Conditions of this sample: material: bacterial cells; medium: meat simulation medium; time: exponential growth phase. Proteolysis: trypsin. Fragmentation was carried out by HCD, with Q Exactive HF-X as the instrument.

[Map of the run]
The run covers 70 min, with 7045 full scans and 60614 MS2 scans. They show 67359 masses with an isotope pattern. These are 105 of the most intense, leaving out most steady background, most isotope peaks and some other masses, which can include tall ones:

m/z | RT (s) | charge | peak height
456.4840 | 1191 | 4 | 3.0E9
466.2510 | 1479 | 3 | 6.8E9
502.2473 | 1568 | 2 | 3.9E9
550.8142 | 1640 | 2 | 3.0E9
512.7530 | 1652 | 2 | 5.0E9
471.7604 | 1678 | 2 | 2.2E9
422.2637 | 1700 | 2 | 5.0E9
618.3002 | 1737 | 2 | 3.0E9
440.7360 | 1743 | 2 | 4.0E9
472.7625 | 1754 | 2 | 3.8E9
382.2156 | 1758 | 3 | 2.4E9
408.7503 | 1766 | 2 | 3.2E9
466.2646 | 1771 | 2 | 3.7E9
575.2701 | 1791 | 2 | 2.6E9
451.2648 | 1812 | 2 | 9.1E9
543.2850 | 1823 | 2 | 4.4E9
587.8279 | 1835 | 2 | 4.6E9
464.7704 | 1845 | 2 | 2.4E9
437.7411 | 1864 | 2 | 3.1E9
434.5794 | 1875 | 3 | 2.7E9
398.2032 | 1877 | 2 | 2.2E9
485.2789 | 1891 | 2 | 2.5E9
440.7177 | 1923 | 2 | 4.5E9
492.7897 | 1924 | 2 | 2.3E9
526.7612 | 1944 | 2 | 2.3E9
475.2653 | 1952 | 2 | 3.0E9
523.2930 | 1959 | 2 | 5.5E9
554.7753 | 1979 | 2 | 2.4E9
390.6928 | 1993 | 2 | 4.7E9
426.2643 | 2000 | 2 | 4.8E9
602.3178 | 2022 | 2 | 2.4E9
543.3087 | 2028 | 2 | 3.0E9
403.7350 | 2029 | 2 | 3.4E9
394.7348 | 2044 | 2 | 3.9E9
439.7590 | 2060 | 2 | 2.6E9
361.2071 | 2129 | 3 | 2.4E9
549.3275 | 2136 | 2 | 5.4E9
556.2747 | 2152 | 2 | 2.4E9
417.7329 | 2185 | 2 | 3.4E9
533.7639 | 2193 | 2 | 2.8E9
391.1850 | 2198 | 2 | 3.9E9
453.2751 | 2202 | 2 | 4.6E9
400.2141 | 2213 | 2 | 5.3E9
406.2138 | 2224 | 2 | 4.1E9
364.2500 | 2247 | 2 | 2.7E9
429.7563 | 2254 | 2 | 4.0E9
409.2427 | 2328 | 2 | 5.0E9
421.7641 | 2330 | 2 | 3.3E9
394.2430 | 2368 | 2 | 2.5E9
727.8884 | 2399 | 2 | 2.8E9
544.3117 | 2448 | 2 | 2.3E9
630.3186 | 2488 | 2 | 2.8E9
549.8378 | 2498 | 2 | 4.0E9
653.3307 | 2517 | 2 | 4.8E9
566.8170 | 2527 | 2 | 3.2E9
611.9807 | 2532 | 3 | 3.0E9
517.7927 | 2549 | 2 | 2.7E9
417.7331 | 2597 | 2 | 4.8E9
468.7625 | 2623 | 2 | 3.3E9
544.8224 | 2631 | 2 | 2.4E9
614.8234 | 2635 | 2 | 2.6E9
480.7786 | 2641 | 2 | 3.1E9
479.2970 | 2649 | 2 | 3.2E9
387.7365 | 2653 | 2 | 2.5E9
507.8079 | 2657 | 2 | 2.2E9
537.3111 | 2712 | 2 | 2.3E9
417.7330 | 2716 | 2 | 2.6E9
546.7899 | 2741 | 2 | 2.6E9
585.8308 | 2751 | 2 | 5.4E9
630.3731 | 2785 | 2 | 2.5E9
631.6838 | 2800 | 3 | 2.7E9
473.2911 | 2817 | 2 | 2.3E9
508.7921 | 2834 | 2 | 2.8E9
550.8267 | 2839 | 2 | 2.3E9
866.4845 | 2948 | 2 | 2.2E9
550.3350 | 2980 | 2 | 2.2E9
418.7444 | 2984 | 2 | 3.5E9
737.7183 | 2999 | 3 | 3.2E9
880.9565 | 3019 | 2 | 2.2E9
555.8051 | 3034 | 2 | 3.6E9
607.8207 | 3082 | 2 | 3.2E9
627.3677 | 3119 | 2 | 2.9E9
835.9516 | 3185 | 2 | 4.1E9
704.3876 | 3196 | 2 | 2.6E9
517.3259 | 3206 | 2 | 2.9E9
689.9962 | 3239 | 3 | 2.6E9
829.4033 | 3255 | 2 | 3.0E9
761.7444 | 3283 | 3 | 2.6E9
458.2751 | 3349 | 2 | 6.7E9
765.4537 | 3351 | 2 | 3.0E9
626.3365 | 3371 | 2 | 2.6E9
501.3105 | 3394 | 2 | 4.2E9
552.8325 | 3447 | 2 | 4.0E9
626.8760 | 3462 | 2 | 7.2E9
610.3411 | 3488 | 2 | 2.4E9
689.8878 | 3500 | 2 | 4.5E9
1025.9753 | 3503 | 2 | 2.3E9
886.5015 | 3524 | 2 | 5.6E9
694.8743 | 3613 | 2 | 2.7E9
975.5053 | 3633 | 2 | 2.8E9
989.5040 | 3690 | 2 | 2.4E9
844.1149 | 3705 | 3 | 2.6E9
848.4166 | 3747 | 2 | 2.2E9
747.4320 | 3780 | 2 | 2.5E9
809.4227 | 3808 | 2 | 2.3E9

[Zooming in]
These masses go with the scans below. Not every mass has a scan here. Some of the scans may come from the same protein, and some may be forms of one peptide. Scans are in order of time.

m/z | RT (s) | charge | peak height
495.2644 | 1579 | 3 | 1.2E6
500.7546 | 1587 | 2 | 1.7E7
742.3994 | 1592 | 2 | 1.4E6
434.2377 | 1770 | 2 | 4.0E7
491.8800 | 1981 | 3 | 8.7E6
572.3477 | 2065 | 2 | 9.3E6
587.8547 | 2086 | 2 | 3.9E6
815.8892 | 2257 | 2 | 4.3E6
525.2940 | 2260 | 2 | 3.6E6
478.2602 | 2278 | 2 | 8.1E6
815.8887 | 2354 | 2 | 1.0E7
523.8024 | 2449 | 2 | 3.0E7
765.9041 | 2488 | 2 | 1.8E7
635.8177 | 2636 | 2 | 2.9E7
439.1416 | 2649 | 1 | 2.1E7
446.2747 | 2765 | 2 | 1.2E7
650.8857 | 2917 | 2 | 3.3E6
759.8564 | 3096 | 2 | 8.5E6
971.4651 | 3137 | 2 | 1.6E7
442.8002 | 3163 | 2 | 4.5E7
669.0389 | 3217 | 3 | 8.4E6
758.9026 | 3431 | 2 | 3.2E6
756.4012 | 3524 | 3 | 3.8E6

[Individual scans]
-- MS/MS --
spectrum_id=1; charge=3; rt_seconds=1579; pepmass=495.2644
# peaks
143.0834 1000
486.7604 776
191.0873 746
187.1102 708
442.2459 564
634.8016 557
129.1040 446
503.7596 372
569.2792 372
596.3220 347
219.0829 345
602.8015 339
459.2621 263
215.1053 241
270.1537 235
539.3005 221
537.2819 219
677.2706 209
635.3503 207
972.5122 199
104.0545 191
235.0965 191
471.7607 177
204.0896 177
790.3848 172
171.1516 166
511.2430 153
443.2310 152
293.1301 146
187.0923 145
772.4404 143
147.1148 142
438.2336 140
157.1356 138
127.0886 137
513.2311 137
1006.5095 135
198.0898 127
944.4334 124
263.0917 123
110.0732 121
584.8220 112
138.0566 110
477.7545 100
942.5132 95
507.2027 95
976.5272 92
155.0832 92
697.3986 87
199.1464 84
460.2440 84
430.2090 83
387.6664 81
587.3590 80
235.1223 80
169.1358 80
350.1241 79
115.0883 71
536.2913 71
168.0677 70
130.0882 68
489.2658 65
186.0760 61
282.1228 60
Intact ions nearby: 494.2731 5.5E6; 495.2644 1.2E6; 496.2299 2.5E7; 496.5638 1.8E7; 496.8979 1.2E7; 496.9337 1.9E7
Peptide call: DVTPVPHN[Ammonia-loss]GSRPPK (prob. 35%)
From: Small ribosomal subunit protein uS11 (rpsK, A0A9Q3XSY7), if the peptide is right
Ion assignments:
* 147.1148 = y1
* 438.2336 = y8^2+
* 972.5122 = y9
* 486.7604 = y9^2+
* 536.2913 = y10^2+
* 584.8220 = y11^2+
* 635.3503 = y12^2+
* 215.1053 = b2
* 129.1040 = y1-H2O
* 130.0882 = y1-NH3
* 477.7545 = y9-H2O^2+
* 187.1102 = a2
* 489.2658 = precursor-H2O^3+
* 110.0732 = Imm-H

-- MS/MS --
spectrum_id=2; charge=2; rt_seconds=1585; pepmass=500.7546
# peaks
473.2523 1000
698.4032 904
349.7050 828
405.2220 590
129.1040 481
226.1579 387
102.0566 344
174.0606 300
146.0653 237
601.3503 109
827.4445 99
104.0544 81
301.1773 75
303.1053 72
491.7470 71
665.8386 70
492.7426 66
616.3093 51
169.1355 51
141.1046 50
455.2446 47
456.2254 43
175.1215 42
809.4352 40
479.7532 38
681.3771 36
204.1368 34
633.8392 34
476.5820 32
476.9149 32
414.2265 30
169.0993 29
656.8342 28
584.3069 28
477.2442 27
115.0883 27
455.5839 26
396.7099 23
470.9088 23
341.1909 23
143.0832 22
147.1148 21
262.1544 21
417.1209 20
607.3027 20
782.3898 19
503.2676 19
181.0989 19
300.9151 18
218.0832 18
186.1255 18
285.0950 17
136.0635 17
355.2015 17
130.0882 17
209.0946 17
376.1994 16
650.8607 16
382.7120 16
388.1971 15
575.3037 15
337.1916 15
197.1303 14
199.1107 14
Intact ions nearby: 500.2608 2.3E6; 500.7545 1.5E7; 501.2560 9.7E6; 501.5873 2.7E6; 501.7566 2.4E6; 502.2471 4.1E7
Peptide call: [Acetyl]-MEPKPNSR (prob. 99%)
From: Cell envelope-associated transcriptional attenuator LytR-CpsA-Psr, subfamily F2 (As in PMID19099556) (C122C_1542, A0A9Q3SVE4)
Ion assignments:
* 175.1215 = y1
* 262.1544 = y2
* 376.1994 = y3
* 473.2523 = y4
* 601.3503 = y5
* 301.1773 = y5^2+
* 698.4032 = y6
* 349.7050 = y6^2+
* 827.4445 = y7
* 414.2265 = y7^2+
* 174.0606 = b1
* 303.1053 = b2
* 455.2446 = y4-H2O
* 456.2254 = y4-NH3
* 681.3771 = y6-NH3
* 341.1909 = y6-NH3^2+
* 809.4352 = y7-H2O
* 405.2220 = y7-H2O^2+
* 285.0950 = b2-H2O
* 607.3027 = b5-H2O
* 146.0653 = a1
* 491.7470 = precursor-H2O^2+
* 226.1579 = internal PK
* 337.1916 = internal EPK-H2O
* 355.2015 = internal EPK
* 102.0566 = Imm-E
* 104.0544 = Imm-M

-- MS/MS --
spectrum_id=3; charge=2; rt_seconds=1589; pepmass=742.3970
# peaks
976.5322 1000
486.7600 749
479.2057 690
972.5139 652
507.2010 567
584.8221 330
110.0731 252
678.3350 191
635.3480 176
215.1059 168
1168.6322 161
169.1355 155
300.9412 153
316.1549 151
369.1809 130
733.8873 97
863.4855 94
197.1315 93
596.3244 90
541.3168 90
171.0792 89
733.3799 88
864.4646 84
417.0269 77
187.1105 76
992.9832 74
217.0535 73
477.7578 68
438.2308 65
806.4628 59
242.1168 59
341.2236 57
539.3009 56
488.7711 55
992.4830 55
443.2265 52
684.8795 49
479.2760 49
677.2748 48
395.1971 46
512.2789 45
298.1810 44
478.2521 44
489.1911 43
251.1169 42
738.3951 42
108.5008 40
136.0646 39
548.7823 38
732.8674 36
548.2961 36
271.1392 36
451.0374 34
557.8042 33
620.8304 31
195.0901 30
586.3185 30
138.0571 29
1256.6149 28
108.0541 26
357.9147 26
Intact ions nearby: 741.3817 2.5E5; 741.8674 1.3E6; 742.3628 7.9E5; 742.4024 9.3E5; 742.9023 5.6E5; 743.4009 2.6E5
Peptide call: DVTPVPHN[Ammonia-loss]GSRPPK (prob. 70%)
From: Small ribosomal subunit protein uS11 (rpsK, A0A9Q3XSY7), if the peptide is right
Ion assignments:
* 341.2236 = y3
* 738.3951 = y7
* 438.2308 = y8^2+
* 972.5139 = y9
* 486.7600 = y9^2+
* 1168.6322 = y11
* 584.8221 = y11^2+
* 635.3480 = y12^2+
* 684.8795 = y13^2+
* 215.1059 = b2
* 316.1549 = b3
* 512.2789 = b5
* 477.7578 = y9-H2O^2+
* 478.2521 = y9-NH3^2+
* 395.1971 = b4-H2O
* 187.1105 = a2
* 733.3799 = precursor-H2O^2+
* 733.8873 = precursor-NH3^2+
* 169.1355 = internal PV-CO
* 197.1315 = internal PV
* 298.1810 = internal VTP
* 110.0731 = Imm-H

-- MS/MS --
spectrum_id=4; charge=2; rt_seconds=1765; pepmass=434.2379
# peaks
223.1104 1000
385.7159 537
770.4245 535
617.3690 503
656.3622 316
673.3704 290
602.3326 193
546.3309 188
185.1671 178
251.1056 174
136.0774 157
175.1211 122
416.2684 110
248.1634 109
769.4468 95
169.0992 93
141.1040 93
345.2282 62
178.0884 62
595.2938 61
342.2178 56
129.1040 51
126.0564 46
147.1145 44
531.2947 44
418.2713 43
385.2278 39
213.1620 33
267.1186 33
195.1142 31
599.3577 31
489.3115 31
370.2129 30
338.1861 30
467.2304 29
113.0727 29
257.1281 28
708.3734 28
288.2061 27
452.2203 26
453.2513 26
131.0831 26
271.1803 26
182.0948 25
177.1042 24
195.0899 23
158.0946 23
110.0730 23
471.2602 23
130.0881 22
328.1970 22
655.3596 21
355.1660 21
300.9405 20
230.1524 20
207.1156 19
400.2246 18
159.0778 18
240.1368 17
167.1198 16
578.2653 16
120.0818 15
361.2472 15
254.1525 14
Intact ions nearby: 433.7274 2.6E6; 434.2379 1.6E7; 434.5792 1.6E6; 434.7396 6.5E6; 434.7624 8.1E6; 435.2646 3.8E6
Peptide call: SYAGAGLTK (prob. 99%)
From: Cell envelope-associated transcriptional attenuator LytR-CpsA-Psr, subfamily F2 (As in PMID19099556) (C122C_1542, A0A9Q3SVE4)
Ion assignments:
* 147.1145 = y1
* 248.1634 = y2
* 361.2472 = y3
* 418.2713 = y4
* 489.3115 = y5
* 546.3309 = y6
* 617.3690 = y7
* 251.1056 = b2
* 129.1040 = y1-H2O
* 130.0881 = y1-NH3
* 230.1524 = y2-H2O
* 599.3577 = y7-H2O
* 223.1104 = a2
* 257.1281 = internal AGAG
* 136.0774 = Imm-Y

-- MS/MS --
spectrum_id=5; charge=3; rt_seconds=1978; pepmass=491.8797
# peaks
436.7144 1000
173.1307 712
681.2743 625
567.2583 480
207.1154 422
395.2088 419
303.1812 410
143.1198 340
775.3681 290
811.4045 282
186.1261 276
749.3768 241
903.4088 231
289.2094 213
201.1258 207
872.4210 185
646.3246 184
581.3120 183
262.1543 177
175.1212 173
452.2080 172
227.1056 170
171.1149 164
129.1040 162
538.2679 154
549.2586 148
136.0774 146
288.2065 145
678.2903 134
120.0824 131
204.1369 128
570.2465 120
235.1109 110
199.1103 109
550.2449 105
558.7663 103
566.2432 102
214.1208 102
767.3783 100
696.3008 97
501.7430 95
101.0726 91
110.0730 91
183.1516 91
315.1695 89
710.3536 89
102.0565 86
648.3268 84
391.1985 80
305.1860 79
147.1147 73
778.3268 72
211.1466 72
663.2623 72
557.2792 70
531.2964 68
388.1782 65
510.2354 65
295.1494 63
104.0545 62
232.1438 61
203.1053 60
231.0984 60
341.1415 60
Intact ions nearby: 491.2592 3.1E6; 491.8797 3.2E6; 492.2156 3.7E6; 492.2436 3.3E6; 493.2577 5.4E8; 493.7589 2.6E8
Peptide call: MRYDDPEGDYGR (prob. 99%)
From: Cell envelope-associated transcriptional attenuator LytR-CpsA-Psr, subfamily F2 (As in PMID19099556) (C122C_1542, A0A9Q3SVE4)
Ion assignments:
* 175.1212 = y1
* 232.1438 = y2
* 395.2088 = y3
* 510.2354 = y4
* 567.2583 = y5
* 696.3008 = y6
* 566.2432 = b4
* 681.2743 = b5
* 341.1415 = b5^2+
* 778.3268 = b6
* 678.2903 = y6-H2O
* 388.1782 = y7-H2O^2+
* 663.2623 = b5-H2O
* 102.0565 = Imm-E
* 104.0545 = Imm-M
* 136.0774 = Imm-Y

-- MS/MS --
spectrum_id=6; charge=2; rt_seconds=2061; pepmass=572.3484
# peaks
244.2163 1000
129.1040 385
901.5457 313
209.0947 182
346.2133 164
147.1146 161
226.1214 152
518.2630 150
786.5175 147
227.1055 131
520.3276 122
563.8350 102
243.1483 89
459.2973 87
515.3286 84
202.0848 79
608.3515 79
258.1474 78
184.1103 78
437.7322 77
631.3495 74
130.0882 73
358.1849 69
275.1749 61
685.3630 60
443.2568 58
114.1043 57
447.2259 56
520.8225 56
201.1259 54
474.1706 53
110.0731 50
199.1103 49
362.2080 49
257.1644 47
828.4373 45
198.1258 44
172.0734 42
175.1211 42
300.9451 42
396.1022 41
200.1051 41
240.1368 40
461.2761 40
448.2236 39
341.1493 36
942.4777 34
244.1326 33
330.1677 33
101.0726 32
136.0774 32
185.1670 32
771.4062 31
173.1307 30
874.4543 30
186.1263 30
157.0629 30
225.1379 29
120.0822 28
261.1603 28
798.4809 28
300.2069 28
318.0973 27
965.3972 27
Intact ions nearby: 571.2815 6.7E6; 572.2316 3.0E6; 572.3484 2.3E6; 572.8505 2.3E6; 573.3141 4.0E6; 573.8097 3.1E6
Peptide call: NKDTLLIAQK (prob. 99%)
From: MurR/RpiR family transcriptional regulator (C122C_1965, A0A9Q3XTY4)
Ion assignments:
* 147.1146 = y1
* 275.1749 = y2
* 346.2133 = y3
* 459.2973 = y4
* 786.5175 = y7
* 901.5457 = y8
* 515.3286 = y9^2+
* 243.1483 = b2
* 798.4809 = b7
* 129.1040 = y1-H2O
* 130.0882 = y1-NH3
* 257.1644 = y2-H2O
* 258.1474 = y2-NH3
* 225.1379 = b2-H2O
* 226.1214 = b2-NH3
* 341.1493 = b3-NH3
* 563.8350 = precursor-NH3^2+
* 330.1677 = internal DTL
* 443.2568 = internal DTLL
* 101.0726 = Imm-Q

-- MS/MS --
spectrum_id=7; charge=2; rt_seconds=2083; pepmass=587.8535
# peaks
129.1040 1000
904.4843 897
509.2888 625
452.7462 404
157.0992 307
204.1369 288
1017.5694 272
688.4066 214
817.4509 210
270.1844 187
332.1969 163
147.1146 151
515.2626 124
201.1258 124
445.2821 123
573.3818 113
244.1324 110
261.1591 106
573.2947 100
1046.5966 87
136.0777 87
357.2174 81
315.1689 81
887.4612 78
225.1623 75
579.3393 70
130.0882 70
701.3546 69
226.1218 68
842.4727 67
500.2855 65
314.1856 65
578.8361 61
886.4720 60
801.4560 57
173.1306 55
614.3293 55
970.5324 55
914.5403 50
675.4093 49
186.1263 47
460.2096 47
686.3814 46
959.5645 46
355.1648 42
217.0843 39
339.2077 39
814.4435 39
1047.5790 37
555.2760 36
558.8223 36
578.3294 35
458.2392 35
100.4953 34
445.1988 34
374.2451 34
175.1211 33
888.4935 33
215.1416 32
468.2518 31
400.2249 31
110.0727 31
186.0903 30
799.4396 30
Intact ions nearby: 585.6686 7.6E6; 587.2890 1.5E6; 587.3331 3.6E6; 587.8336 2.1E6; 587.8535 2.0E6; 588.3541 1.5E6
Peptide call: KSANVSTLLNK (prob. 90%)
From: Cell envelope-associated transcriptional attenuator LytR-CpsA-Psr, subfamily F2 (As in PMID19099556) (C122C_1542, A0A9Q3SVE4)
Ion assignments:
* 147.1146 = y1
* 261.1591 = y2
* 374.2451 = y3
* 675.4093 = y6
* 959.5645 = y9
* 1046.5966 = y10
* 500.2855 = b5
* 801.4560 = b8
* 914.5403 = b9
* 129.1040 = y1-H2O
* 130.0882 = y1-NH3
* 244.1324 = y2-NH3
* 357.2174 = y3-NH3
* 579.3393 = precursor-NH3^2+

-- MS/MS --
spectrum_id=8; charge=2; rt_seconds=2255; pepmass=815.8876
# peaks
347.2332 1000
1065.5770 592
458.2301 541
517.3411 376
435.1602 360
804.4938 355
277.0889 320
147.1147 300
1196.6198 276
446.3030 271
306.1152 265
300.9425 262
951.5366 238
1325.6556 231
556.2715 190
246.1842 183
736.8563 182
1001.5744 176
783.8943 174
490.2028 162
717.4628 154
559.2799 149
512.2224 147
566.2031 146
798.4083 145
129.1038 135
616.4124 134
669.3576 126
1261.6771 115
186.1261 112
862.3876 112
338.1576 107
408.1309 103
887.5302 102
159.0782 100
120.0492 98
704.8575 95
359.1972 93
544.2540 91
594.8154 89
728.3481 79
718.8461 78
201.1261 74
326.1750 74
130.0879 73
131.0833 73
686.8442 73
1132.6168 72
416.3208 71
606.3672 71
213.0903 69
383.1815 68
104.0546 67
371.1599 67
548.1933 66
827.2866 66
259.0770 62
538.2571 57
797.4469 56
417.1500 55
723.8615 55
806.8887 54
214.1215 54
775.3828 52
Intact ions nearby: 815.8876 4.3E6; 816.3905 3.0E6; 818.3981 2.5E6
Peptide call: SAM[Oxidation]EMNM[Oxidation]STVAVTVK (prob. 99%)
From: Small ribosomal subunit protein uS11 (rpsK, A0A9Q3XSY7)
Ion assignments:
* 147.1147 = y1
* 246.1842 = y2
* 347.2332 = y3
* 446.3030 = y4
* 517.3411 = y5
* 616.4124 = y6
* 717.4628 = y7
* 804.4938 = y8
* 951.5366 = y9
* 1065.5770 = y10
* 1196.6198 = y11
* 1325.6556 = y12
* 736.8563 = y13^2+
* 159.0782 = b2
* 306.1152 = b3
* 435.1602 = b4
* 566.2031 = b5
* 827.2866 = b7
* 129.1038 = y1-H2O
* 130.0879 = y1-NH3
* 887.5302 = y9-CH4SO
* 1001.5744 = y10-CH4SO
* 1132.6168 = y11-CH4SO
* 704.8575 = y13-CH4SO^2+
* 728.3481 = y13-NH3^2+
* 371.1599 = b4-CH4SO
* 417.1500 = b4-H2O
* 548.1933 = b5-H2O
* 131.0833 = a2
* 783.8943 = precursor-CH4SO^2+
* 806.8887 = precursor-H2O^2+
* 201.1261 = internal TV
* 259.0770 = internal M[Oxidation]E-H2O
* 277.0889 = internal M[Oxidation]E
* 359.1972 = internal STVA
* 408.1309 = internal M[Oxidation]EM
* 104.0546 = Imm-M

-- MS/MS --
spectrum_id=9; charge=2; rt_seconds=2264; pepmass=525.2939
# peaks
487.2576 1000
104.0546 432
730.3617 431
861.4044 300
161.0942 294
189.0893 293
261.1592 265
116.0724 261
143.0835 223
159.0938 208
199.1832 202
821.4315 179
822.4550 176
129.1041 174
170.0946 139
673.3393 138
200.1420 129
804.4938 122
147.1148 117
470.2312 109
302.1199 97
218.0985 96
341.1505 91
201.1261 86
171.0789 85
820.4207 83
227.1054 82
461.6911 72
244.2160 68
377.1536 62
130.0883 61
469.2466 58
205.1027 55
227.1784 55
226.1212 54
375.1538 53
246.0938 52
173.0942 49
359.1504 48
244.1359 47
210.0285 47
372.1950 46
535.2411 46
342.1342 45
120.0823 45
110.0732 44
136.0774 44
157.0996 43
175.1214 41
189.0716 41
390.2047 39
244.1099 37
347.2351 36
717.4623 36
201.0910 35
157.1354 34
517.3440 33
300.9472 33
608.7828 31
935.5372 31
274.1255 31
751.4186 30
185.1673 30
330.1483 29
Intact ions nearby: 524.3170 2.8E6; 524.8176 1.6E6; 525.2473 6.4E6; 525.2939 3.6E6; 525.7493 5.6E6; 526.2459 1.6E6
Relative to scan 8, the neutral mass is about 581.19 Da lighter. Shared peaks include scan 8's y1, y3, y5, y7 and y8. Shifted by that mass: scan 8's b7 to 246.0938 (b2 here).
Peptide call: NMSTVAVTVK (prob. 85%)
From: Small ribosomal subunit protein uS11 (rpsK, A0A9Q3XSY7)
Ion assignments:
* 147.1148 = y1
* 347.2351 = y3
* 517.3440 = y5
* 717.4623 = y7
* 804.4938 = y8
* 935.5372 = y9
* 246.0938 = b2
* 129.1041 = y1-H2O
* 130.0883 = y1-NH3
* 218.0985 = a2
* 104.0546 = Imm-M

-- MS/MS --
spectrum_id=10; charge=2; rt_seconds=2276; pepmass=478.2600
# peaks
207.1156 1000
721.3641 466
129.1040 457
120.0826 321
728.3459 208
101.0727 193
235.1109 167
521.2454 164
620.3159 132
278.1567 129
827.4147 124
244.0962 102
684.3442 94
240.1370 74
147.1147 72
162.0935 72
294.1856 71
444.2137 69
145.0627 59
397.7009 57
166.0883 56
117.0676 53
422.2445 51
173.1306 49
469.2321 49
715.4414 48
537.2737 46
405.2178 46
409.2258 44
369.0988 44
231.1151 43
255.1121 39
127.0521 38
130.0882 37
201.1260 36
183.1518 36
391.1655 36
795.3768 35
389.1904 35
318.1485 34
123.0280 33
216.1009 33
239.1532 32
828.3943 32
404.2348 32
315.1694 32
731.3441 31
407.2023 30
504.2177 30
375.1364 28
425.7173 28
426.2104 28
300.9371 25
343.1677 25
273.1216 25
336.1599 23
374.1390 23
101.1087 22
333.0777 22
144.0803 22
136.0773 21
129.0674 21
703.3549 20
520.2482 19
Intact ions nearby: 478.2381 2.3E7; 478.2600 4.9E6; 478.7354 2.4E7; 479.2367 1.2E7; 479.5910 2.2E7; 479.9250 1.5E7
Peptide call: KVGFDSFR (prob. 90%)
From: MurR/RpiR family transcriptional regulator (C122C_1965, A0A9Q3XTY4)
Ion assignments:
* 409.2258 = y3
* 336.1599 = y5^2+
* 728.3459 = y6
* 827.4147 = y7
* 101.1087 = a1
* 120.0826 = Imm-F

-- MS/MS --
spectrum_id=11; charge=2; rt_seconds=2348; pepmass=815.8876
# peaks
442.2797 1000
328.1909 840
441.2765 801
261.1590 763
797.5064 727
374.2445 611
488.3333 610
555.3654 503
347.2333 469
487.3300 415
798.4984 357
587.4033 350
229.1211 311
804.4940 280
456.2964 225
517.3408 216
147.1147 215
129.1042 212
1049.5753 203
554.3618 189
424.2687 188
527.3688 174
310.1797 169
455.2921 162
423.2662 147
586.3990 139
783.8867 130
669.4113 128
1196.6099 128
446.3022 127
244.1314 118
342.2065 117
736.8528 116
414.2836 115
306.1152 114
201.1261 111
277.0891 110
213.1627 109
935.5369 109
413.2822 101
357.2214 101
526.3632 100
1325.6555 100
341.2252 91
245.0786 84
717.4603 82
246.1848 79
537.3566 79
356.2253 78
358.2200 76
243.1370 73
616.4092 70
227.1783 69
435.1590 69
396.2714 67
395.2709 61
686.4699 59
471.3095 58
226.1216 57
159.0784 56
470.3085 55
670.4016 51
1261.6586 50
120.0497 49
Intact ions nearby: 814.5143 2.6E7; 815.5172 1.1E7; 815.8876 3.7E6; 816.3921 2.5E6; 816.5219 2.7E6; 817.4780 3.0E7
Same precursor as scan 8, but 2 min later. A modification may sit on another residue here, which would move the fragments between the two sites. Recurring here: scan 8's y4, y5, y6, y7, y8, y11, y12 and y13^2+.
Peptide call: SAM[Oxidation]EM[Oxidation]NMSTVAVTVK (prob. 99%)
From: Small ribosomal subunit protein uS11 (rpsK, A0A9Q3XSY7)
Ion assignments:
* 147.1147 = y1
* 246.1848 = y2
* 347.2333 = y3
* 446.3022 = y4
* 517.3408 = y5
* 616.4092 = y6
* 717.4603 = y7
* 804.4940 = y8
* 935.5369 = y9
* 1049.5753 = y10
* 1196.6099 = y11
* 1325.6555 = y12
* 736.8528 = y13^2+
* 159.0784 = b2
* 306.1152 = b3
* 435.1590 = b4
* 129.1042 = y1-H2O
* 1261.6586 = y12-CH4SO
* 783.8867 = precursor-CH4SO^2+

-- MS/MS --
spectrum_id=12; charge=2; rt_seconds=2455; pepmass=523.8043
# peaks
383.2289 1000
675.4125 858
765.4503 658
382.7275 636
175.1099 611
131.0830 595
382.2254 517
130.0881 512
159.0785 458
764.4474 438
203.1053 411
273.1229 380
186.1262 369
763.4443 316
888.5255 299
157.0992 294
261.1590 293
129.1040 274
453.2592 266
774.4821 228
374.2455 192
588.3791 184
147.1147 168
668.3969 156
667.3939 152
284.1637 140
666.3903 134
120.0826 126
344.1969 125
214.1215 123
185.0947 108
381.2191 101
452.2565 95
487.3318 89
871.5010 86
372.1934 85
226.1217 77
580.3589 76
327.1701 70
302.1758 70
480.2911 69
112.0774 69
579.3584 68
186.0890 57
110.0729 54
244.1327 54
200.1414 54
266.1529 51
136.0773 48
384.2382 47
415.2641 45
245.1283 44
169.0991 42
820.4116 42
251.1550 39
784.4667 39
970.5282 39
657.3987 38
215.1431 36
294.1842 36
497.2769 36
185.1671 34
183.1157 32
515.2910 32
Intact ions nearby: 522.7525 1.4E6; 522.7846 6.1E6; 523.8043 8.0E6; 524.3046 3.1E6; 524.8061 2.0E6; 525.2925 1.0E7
Against scan 7, this peptide measures about 128.10 Da lighter. The peaks in common include scan 7's y1, y2, y3 and y6. Shifted by that mass: that scan's b5 to 372.1934 (b4 here).
Peptide call: SANVSTLLNK (prob. 99%)
From: Cell envelope-associated transcriptional attenuator LytR-CpsA-Psr, subfamily F2 (As in PMID19099556) (C122C_1542, A0A9Q3SVE4)
Ion assignments:
* 147.1147 = y1
* 261.1590 = y2
* 374.2455 = y3
* 487.3318 = y4
* 588.3791 = y5
* 675.4125 = y6
* 774.4821 = y7
* 888.5255 = y8
* 480.2911 = y9^2+
* 159.0785 = b2
* 273.1229 = b3
* 372.1934 = b4
* 129.1040 = y1-H2O
* 130.0881 = y1-NH3
* 244.1327 = y2-NH3
* 657.3987 = y6-H2O
* 871.5010 = y8-NH3
* 131.0830 = a2
* 245.1283 = a3
* 344.1969 = a4
* 515.2910 = precursor-NH3^2+
* 284.1637 = internal STL-H2O
* 302.1758 = internal STL

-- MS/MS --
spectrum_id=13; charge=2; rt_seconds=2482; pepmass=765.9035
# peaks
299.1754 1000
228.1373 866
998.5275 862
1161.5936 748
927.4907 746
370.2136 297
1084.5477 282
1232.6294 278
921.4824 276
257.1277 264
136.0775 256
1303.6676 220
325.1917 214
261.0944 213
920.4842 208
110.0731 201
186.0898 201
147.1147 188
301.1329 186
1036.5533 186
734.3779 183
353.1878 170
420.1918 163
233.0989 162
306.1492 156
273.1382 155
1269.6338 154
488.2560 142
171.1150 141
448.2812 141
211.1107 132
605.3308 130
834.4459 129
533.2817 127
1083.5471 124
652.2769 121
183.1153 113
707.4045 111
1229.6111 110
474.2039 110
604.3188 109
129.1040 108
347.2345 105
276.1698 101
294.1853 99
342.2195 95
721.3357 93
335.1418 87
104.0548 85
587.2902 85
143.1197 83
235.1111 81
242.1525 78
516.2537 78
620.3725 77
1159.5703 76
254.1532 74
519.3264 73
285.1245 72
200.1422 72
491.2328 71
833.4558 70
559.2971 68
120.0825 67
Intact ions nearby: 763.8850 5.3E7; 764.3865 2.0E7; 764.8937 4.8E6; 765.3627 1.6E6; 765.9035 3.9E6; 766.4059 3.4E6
Peptide call: LNAAYAYGSTATSIK (prob. 99%)
From: Cell envelope-associated transcriptional attenuator LytR-CpsA-Psr, subfamily F2 (As in PMID19099556) (C122C_1542, A0A9Q3SVE4)
Ion assignments:
* 147.1147 = y1
* 347.2345 = y3
* 448.2812 = y4
* 519.3264 = y5
* 620.3725 = y6
* 707.4045 = y7
* 927.4907 = y9
* 998.5275 = y10
* 1161.5936 = y11
* 1232.6294 = y12
* 1303.6676 = y13
* 228.1373 = b2
* 299.1754 = b3
* 370.2136 = b4
* 533.2817 = b5
* 604.3188 = b6
* 129.1040 = y1-H2O
* 211.1107 = b2-NH3
* 353.1878 = b4-NH3
* 516.2537 = b5-NH3
* 587.2902 = b6-NH3
* 200.1422 = a2
* 342.2195 = a4
* 186.0898 = internal NA
* 235.1111 = internal AY
* 257.1277 = internal NAA
* 306.1492 = internal AAY
* 420.1918 = internal NAAY
* 136.0775 = Imm-Y

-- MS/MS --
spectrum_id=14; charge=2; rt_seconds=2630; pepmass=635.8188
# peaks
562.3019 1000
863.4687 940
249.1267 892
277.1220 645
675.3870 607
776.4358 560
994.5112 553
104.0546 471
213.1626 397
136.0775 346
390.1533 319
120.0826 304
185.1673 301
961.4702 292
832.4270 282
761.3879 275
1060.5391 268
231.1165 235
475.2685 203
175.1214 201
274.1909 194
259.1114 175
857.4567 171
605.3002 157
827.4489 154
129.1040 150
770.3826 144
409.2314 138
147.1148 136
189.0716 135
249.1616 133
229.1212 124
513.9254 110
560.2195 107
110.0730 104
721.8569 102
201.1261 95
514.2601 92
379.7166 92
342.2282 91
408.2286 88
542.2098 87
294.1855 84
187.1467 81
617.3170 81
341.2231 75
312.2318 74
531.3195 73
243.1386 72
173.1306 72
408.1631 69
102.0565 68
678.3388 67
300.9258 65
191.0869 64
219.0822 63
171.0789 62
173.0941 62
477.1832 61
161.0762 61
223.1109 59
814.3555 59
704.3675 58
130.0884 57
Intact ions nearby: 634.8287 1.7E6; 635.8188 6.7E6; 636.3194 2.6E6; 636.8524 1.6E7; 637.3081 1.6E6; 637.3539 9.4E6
Peptide call: EFMSTISSNVR (prob. 99%)
From: Cell envelope-associated transcriptional attenuator LytR-CpsA-Psr, subfamily F2 (As in PMID19099556) (C122C_1542, A0A9Q3SVE4)
Ion assignments:
* 175.1214 = y1
* 274.1909 = y2
* 475.2685 = y4
* 562.3019 = y5
* 675.3870 = y6
* 776.4358 = y7
* 863.4687 = y8
* 994.5112 = y9
* 277.1220 = b2
* 408.1631 = b3
* 379.7166 = y7-H2O^2+
* 259.1114 = b2-H2O
* 390.1533 = b3-H2O
* 477.1832 = b4-H2O
* 102.0565 = a1
* 249.1267 = a2
* 173.1306 = internal IS-CO
* 191.0869 = internal MS-CO
* 201.1261 = internal IS
* 219.0822 = internal MS
* 104.0546 = Imm-M
* 120.0826 = Imm-F

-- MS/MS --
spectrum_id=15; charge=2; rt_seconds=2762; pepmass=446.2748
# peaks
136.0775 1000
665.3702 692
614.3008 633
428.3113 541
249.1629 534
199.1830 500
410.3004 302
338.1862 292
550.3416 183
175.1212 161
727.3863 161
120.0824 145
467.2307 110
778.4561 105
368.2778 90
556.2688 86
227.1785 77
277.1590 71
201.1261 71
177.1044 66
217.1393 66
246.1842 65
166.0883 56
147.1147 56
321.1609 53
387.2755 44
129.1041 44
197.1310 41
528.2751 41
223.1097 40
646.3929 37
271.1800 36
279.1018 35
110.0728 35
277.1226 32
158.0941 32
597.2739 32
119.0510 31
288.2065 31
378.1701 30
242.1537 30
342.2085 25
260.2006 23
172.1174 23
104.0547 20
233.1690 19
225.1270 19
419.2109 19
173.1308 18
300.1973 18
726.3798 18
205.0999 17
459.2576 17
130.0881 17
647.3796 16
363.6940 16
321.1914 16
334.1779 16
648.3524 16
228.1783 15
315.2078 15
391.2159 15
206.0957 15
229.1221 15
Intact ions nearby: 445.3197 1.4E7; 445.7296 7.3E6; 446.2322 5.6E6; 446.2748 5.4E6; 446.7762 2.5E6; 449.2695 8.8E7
Peptide call: LIDYVIR (prob. 99%)
From: MurR/RpiR family transcriptional regulator (C122C_1965, A0A9Q3XTY4)
Ion assignments:
* 175.1212 = y1
* 288.2065 = y2
* 387.2755 = y3
* 550.3416 = y4
* 665.3702 = y5
* 778.4561 = y6
* 227.1785 = b2
* 342.2085 = b3
* 158.0941 = y1-NH3
* 271.1800 = y2-NH3
* 199.1830 = a2
* 201.1261 = internal ID-CO
* 229.1221 = internal ID
* 279.1018 = internal DY
* 378.1701 = internal DYV
* 136.0775 = Imm-Y

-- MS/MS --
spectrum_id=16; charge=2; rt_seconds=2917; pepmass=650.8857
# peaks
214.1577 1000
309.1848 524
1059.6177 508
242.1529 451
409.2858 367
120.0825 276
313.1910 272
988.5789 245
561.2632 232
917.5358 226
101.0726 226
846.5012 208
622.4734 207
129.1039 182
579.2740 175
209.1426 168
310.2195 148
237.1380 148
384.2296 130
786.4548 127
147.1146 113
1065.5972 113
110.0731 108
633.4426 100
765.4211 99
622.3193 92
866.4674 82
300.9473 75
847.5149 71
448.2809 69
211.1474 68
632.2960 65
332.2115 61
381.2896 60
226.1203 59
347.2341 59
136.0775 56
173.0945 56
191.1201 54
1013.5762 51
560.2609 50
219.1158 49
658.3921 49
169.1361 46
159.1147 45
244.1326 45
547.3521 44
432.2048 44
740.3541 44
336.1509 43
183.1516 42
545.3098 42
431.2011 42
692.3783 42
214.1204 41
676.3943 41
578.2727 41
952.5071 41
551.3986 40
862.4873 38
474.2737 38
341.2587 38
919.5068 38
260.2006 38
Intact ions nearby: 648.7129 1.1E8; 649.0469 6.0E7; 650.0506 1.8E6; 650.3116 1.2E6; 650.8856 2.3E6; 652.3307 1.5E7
Peptide call: [Carbamidomethyl]-ALAAAGLEVTSIK (prob. 70%)
From: Small ribosomal subunit protein uS11 (rpsK, A0A9Q3XSY7), if the peptide is right
Ion assignments:
* 147.1146 = y1
* 260.2006 = y2
* 347.2341 = y3
* 448.2809 = y4
* 547.3521 = y5
* 676.3943 = y6
* 846.5012 = y8
* 917.5358 = y9
* 988.5789 = y10
* 1059.6177 = y11
* 242.1529 = b2
* 313.1910 = b3
* 384.2296 = b4
* 129.1039 = y1-H2O
* 658.3921 = y6-H2O
* 101.0726 = a1
* 214.1577 = a2
* 214.1204 = internal AAA

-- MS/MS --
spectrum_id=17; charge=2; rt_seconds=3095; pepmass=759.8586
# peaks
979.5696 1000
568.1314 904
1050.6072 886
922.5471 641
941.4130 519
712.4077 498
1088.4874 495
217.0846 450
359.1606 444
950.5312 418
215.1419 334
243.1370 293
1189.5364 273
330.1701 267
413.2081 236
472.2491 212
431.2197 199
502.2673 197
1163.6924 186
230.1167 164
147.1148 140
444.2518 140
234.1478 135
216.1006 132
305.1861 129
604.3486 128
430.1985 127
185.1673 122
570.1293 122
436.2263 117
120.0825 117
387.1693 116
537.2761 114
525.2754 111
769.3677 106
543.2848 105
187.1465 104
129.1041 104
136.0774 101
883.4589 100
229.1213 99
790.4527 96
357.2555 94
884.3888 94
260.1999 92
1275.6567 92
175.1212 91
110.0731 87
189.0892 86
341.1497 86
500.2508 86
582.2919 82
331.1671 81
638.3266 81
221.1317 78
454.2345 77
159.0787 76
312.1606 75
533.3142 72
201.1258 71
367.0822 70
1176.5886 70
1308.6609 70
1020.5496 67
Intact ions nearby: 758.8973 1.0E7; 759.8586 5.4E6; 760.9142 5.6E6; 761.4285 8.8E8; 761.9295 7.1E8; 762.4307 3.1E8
Peptide call: TDLTFGDMTTMASK (prob. 90%)
From: Cell envelope-associated transcriptional attenuator LytR-CpsA-Psr, subfamily F2 (As in PMID19099556) (C122C_1542, A0A9Q3SVE4)
Ion assignments:
* 147.1148 = y1
* 234.1478 = y2
* 305.1861 = y3
* 436.2263 = y4
* 537.2761 = y5
* 638.3266 = y6
* 769.3677 = y7
* 884.3888 = y8
* 941.4130 = y9
* 1088.4874 = y10
* 1189.5364 = y11
* 217.0846 = b2
* 330.1701 = b3
* 431.2197 = b4
* 129.1041 = y1-H2O
* 312.1606 = b3-H2O
* 413.2081 = b4-H2O
* 189.0892 = a2
* 120.0825 = Imm-F

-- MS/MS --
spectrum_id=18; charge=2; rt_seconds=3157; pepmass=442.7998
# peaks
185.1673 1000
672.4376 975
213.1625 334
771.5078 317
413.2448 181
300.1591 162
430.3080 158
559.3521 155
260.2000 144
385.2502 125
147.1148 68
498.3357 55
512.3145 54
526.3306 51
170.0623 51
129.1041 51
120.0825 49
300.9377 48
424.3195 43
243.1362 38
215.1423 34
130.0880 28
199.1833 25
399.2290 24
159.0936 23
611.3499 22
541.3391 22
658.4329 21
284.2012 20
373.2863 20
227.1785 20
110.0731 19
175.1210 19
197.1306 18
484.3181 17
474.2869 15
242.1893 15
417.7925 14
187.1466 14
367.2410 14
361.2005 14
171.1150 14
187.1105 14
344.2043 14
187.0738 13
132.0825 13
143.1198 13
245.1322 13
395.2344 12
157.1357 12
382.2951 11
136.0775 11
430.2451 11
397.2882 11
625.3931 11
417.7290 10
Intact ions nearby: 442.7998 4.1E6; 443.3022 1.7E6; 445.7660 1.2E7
Peptide call: IVLEGLIK (prob. 99%)
From: Cell envelope-associated transcriptional attenuator LytR-CpsA-Psr, subfamily F2 (As in PMID19099556) (C122C_1542, A0A9Q3SVE4)
Ion assignments:
* 147.1148 = y1
* 260.2000 = y2
* 373.2863 = y3
* 430.3080 = y4
* 559.3521 = y5
* 672.4376 = y6
* 771.5078 = y7
* 213.1625 = b2
* 512.3145 = b5
* 129.1041 = y1-H2O
* 130.0880 = y1-NH3
* 242.1893 = y2-H2O
* 541.3391 = y5-H2O
* 185.1673 = a2
* 484.3181 = a5
* 143.1198 = internal GL-CO
* 171.1150 = internal GL
* 187.0738 = internal EG
* 199.1833 = internal LI-CO
* 215.1423 = internal LE-CO
* 227.1785 = internal LI
* 243.1362 = internal LE
* 284.2012 = internal GLI
* 300.1591 = internal LEG
* 399.2290 = internal VLEG
* 413.2448 = internal LEGL

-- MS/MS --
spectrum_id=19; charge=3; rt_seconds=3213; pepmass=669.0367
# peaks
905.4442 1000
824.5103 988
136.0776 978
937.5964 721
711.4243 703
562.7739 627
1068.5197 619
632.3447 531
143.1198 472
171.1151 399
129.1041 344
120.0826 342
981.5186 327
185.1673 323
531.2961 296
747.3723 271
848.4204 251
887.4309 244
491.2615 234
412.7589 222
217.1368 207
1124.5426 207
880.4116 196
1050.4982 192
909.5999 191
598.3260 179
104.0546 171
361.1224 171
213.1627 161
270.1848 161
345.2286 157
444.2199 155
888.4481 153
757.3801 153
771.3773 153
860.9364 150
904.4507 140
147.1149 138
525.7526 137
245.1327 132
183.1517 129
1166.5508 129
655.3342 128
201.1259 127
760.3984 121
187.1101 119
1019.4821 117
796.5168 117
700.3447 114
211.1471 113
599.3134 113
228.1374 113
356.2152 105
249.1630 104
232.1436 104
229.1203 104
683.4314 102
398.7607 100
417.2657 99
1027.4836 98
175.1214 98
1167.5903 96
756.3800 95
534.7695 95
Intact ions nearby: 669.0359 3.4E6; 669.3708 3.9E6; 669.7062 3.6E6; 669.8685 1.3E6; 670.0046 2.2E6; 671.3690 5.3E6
Peptide call: SGRPISILLYGTDTGELGR (prob. 99%)
From: Cell envelope-associated transcriptional attenuator LytR-CpsA-Psr, subfamily F2 (As in PMID19099556) (C122C_1542, A0A9Q3SVE4)
Ion assignments:
* 175.1214 = y1
* 232.1436 = y2
* 345.2286 = y3
* 531.2961 = y5
* 632.3447 = y6
* 747.3723 = y7
* 848.4204 = y8
* 905.4442 = y9
* 1068.5197 = y10
* 711.4243 = b7
* 356.2152 = b7^2+
* 824.5103 = b8
* 412.7589 = b8^2+
* 937.5964 = b9
* 887.4309 = y9-H2O
* 444.2199 = y9-H2O^2+
* 1050.4982 = y10-H2O
* 525.7526 = y10-H2O^2+
* 683.4314 = a7
* 796.5168 = a8
* 909.5999 = a9
* 143.1198 = internal LG-CO
* 171.1151 = internal LG
* 183.1517 = internal PI-CO
* 201.1259 = internal IS
* 211.1471 = internal PI
* 136.0776 = Imm-Y

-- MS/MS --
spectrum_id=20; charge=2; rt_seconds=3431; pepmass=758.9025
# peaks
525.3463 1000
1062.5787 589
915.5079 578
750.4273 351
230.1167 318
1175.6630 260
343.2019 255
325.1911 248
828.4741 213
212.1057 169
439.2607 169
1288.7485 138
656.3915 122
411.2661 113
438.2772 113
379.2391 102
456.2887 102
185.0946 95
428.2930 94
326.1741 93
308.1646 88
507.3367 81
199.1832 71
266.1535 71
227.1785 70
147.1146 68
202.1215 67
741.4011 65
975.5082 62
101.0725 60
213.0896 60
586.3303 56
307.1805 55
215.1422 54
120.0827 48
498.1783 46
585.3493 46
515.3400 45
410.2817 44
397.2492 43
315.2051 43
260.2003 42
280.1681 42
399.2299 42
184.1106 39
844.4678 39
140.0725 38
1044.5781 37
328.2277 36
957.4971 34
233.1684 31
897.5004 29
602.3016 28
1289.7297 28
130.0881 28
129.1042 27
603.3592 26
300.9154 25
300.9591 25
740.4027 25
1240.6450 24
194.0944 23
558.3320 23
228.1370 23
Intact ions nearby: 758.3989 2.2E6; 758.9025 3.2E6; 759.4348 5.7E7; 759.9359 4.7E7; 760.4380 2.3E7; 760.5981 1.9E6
Peptide call: ILSPDGFVVFAHQS (prob. 60%)
From: Neopullulanase (C122C_0551, A0ABP2B3T5), if the peptide is right
Ion assignments:
* 602.3016 = y11^2+
* 227.1785 = b2
* 411.2661 = b4
* 199.1832 = a2
* 120.0827 = Imm-F

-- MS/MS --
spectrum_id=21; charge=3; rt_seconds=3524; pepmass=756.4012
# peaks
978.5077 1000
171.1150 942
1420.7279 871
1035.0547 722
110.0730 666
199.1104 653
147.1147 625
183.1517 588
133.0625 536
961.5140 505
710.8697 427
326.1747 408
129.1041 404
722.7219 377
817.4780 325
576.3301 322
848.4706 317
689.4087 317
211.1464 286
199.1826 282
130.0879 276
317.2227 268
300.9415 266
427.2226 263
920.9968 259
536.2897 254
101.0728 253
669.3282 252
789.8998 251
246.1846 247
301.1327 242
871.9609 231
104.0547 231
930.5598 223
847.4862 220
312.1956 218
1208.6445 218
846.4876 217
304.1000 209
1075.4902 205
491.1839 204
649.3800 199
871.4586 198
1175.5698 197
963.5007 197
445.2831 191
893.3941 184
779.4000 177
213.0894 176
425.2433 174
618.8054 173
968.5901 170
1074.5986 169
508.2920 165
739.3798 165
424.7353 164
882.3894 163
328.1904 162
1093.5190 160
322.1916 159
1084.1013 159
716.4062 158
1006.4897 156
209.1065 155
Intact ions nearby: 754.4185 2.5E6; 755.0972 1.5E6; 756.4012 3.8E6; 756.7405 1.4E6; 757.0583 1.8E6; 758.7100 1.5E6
Peptide call: TPLDVIAHPDYDIQLMQAVK (prob. 90%)
From: MurR/RpiR family transcriptional regulator (C122C_1965, A0A9Q3XTY4)
Ion assignments:
* 147.1147 = y1
* 246.1846 = y2
* 317.2227 = y3
* 445.2831 = y4
* 576.3301 = y5
* 689.4087 = y6
* 817.4780 = y7
* 930.5598 = y8
* 1208.6445 = y10
* 1420.7279 = y12
* 710.8697 = y12^2+
* 779.4000 = y13^2+
* 871.4586 = y15^2+
* 920.9968 = y16^2+
* 978.5077 = y17^2+
* 1035.0547 = y18^2+
* 722.7219 = y19^3+
* 199.1104 = b2
* 312.1956 = b3
* 427.2226 = b4
* 669.3282 = b12^2+
* 789.8998 = b14^2+
* 129.1041 = y1-H2O
* 130.0879 = y1-NH3
* 171.1150 = a2
* 183.1517 = internal PL-CO
* 209.1065 = internal AH
* 211.1464 = internal PL
* 213.0894 = internal PD
* 322.1916 = internal IAH
* 326.1747 = internal PLD
* 328.1904 = internal LDV
* 425.2433 = internal PLDV
* 491.1839 = internal PDYD
* 101.0728 = Imm-Q
* 104.0547 = Imm-M
* 110.0730 = Imm-H
* 871.9609 = y15^2+ isotope

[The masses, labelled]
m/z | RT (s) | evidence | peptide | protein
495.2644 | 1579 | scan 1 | DVTPVPHN[Ammonia-loss]GSRPPK (only a guess) | rpsK, if the peptide is right
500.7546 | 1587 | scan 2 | [Acetyl]-MEPKPNSR | Cell envelope-associated transcriptional attenuator LytR-CpsA-Psr, subfamily F2 (As in PMID19099556) (A0A9Q3SVE4)
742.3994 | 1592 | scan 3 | DVTPVPHN[Ammonia-loss]GSRPPK (uncertain) | rpsK, if the peptide is right
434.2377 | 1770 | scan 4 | SYAGAGLTK | Cell envelope-associated transcriptional attenuator LytR-CpsA-Psr, subfamily F2 (As in PMID19099556) (A0A9Q3SVE4)
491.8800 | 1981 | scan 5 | MRYDDPEGDYGR | Cell envelope-associated transcriptional attenuator LytR-CpsA-Psr, subfamily F2 (As in PMID19099556) (A0A9Q3SVE4)
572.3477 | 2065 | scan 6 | NKDTLLIAQK | MurR/RpiR family transcriptional regulator (A0A9Q3XTY4)
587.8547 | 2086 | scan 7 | KSANVSTLLNK | Cell envelope-associated transcriptional attenuator LytR-CpsA-Psr, subfamily F2 (As in PMID19099556) (A0A9Q3SVE4)
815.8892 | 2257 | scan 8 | SAM[Oxidation]EMNM[Oxidation]STVAVTVK | rpsK
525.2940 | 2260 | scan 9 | NMSTVAVTVK | rpsK
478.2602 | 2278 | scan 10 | KVGFDSFR | MurR/RpiR family transcriptional regulator (A0A9Q3XTY4)
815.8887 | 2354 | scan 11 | SAM[Oxidation]EM[Oxidation]NMSTVAVTVK | rpsK
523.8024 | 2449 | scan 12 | SANVSTLLNK | Cell envelope-associated transcriptional attenuator LytR-CpsA-Psr, subfamily F2 (As in PMID19099556) (A0A9Q3SVE4)
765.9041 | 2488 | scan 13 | LNAAYAYGSTATSIK | Cell envelope-associated transcriptional attenuator LytR-CpsA-Psr, subfamily F2 (As in PMID19099556) (A0A9Q3SVE4)
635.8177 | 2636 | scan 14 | EFMSTISSNVR | Cell envelope-associated transcriptional attenuator LytR-CpsA-Psr, subfamily F2 (As in PMID19099556) (A0A9Q3SVE4)
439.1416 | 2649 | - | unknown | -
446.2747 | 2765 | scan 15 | LIDYVIR | MurR/RpiR family transcriptional regulator (A0A9Q3XTY4)
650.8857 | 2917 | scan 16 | [Carbamidomethyl]-ALAAAGLEVTSIK (uncertain) | rpsK, if the peptide is right
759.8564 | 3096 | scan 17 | TDLTFGDMTTMASK | Cell envelope-associated transcriptional attenuator LytR-CpsA-Psr, subfamily F2 (As in PMID19099556) (A0A9Q3SVE4)
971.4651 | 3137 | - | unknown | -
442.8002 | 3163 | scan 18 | IVLEGLIK | Cell envelope-associated transcriptional attenuator LytR-CpsA-Psr, subfamily F2 (As in PMID19099556) (A0A9Q3SVE4)
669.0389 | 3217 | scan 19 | SGRPISILLYGTDTGELGR | Cell envelope-associated transcriptional attenuator LytR-CpsA-Psr, subfamily F2 (As in PMID19099556) (A0A9Q3SVE4)
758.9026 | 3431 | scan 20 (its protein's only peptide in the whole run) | ILSPDGFVVFAHQS (uncertain) | Neopullulanase (A0ABP2B3T5), if the peptide is right (rests on one peptide)
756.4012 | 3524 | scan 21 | TPLDVIAHPDYDIQLMQAVK | MurR/RpiR family transcriptional regulator (A0A9Q3XTY4)

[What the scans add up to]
- Scans 2, 4, 5, 7, 12, 13, 14, 17, 18 and 19: 10 peptides of Cell envelope-associated transcriptional attenuator LytR-CpsA-Psr, subfamily F2 (As in PMID19099556) (C122C_1542, A0A9Q3SVE4). These scans cover residues 1-8, 52-60, 70-88, 133-147, 238-249 and 255-298 of its 388 residues.
- Scans 6, 10, 15 and 21: 4 peptides of MurR/RpiR family transcriptional regulator (C122C_1965, A0A9Q3XTY4). These scans cover residues 23-29, 59-66, 155-174 and 190-199 of its 282 residues.
- Scans 8, 9 and 11: 2 peptides of Small ribosomal subunit protein uS11 (rpsK, A0A9Q3XSY7). These scans cover residues 72-86 of its 128 residues. Scans 1, 3 and 16 may belong here too.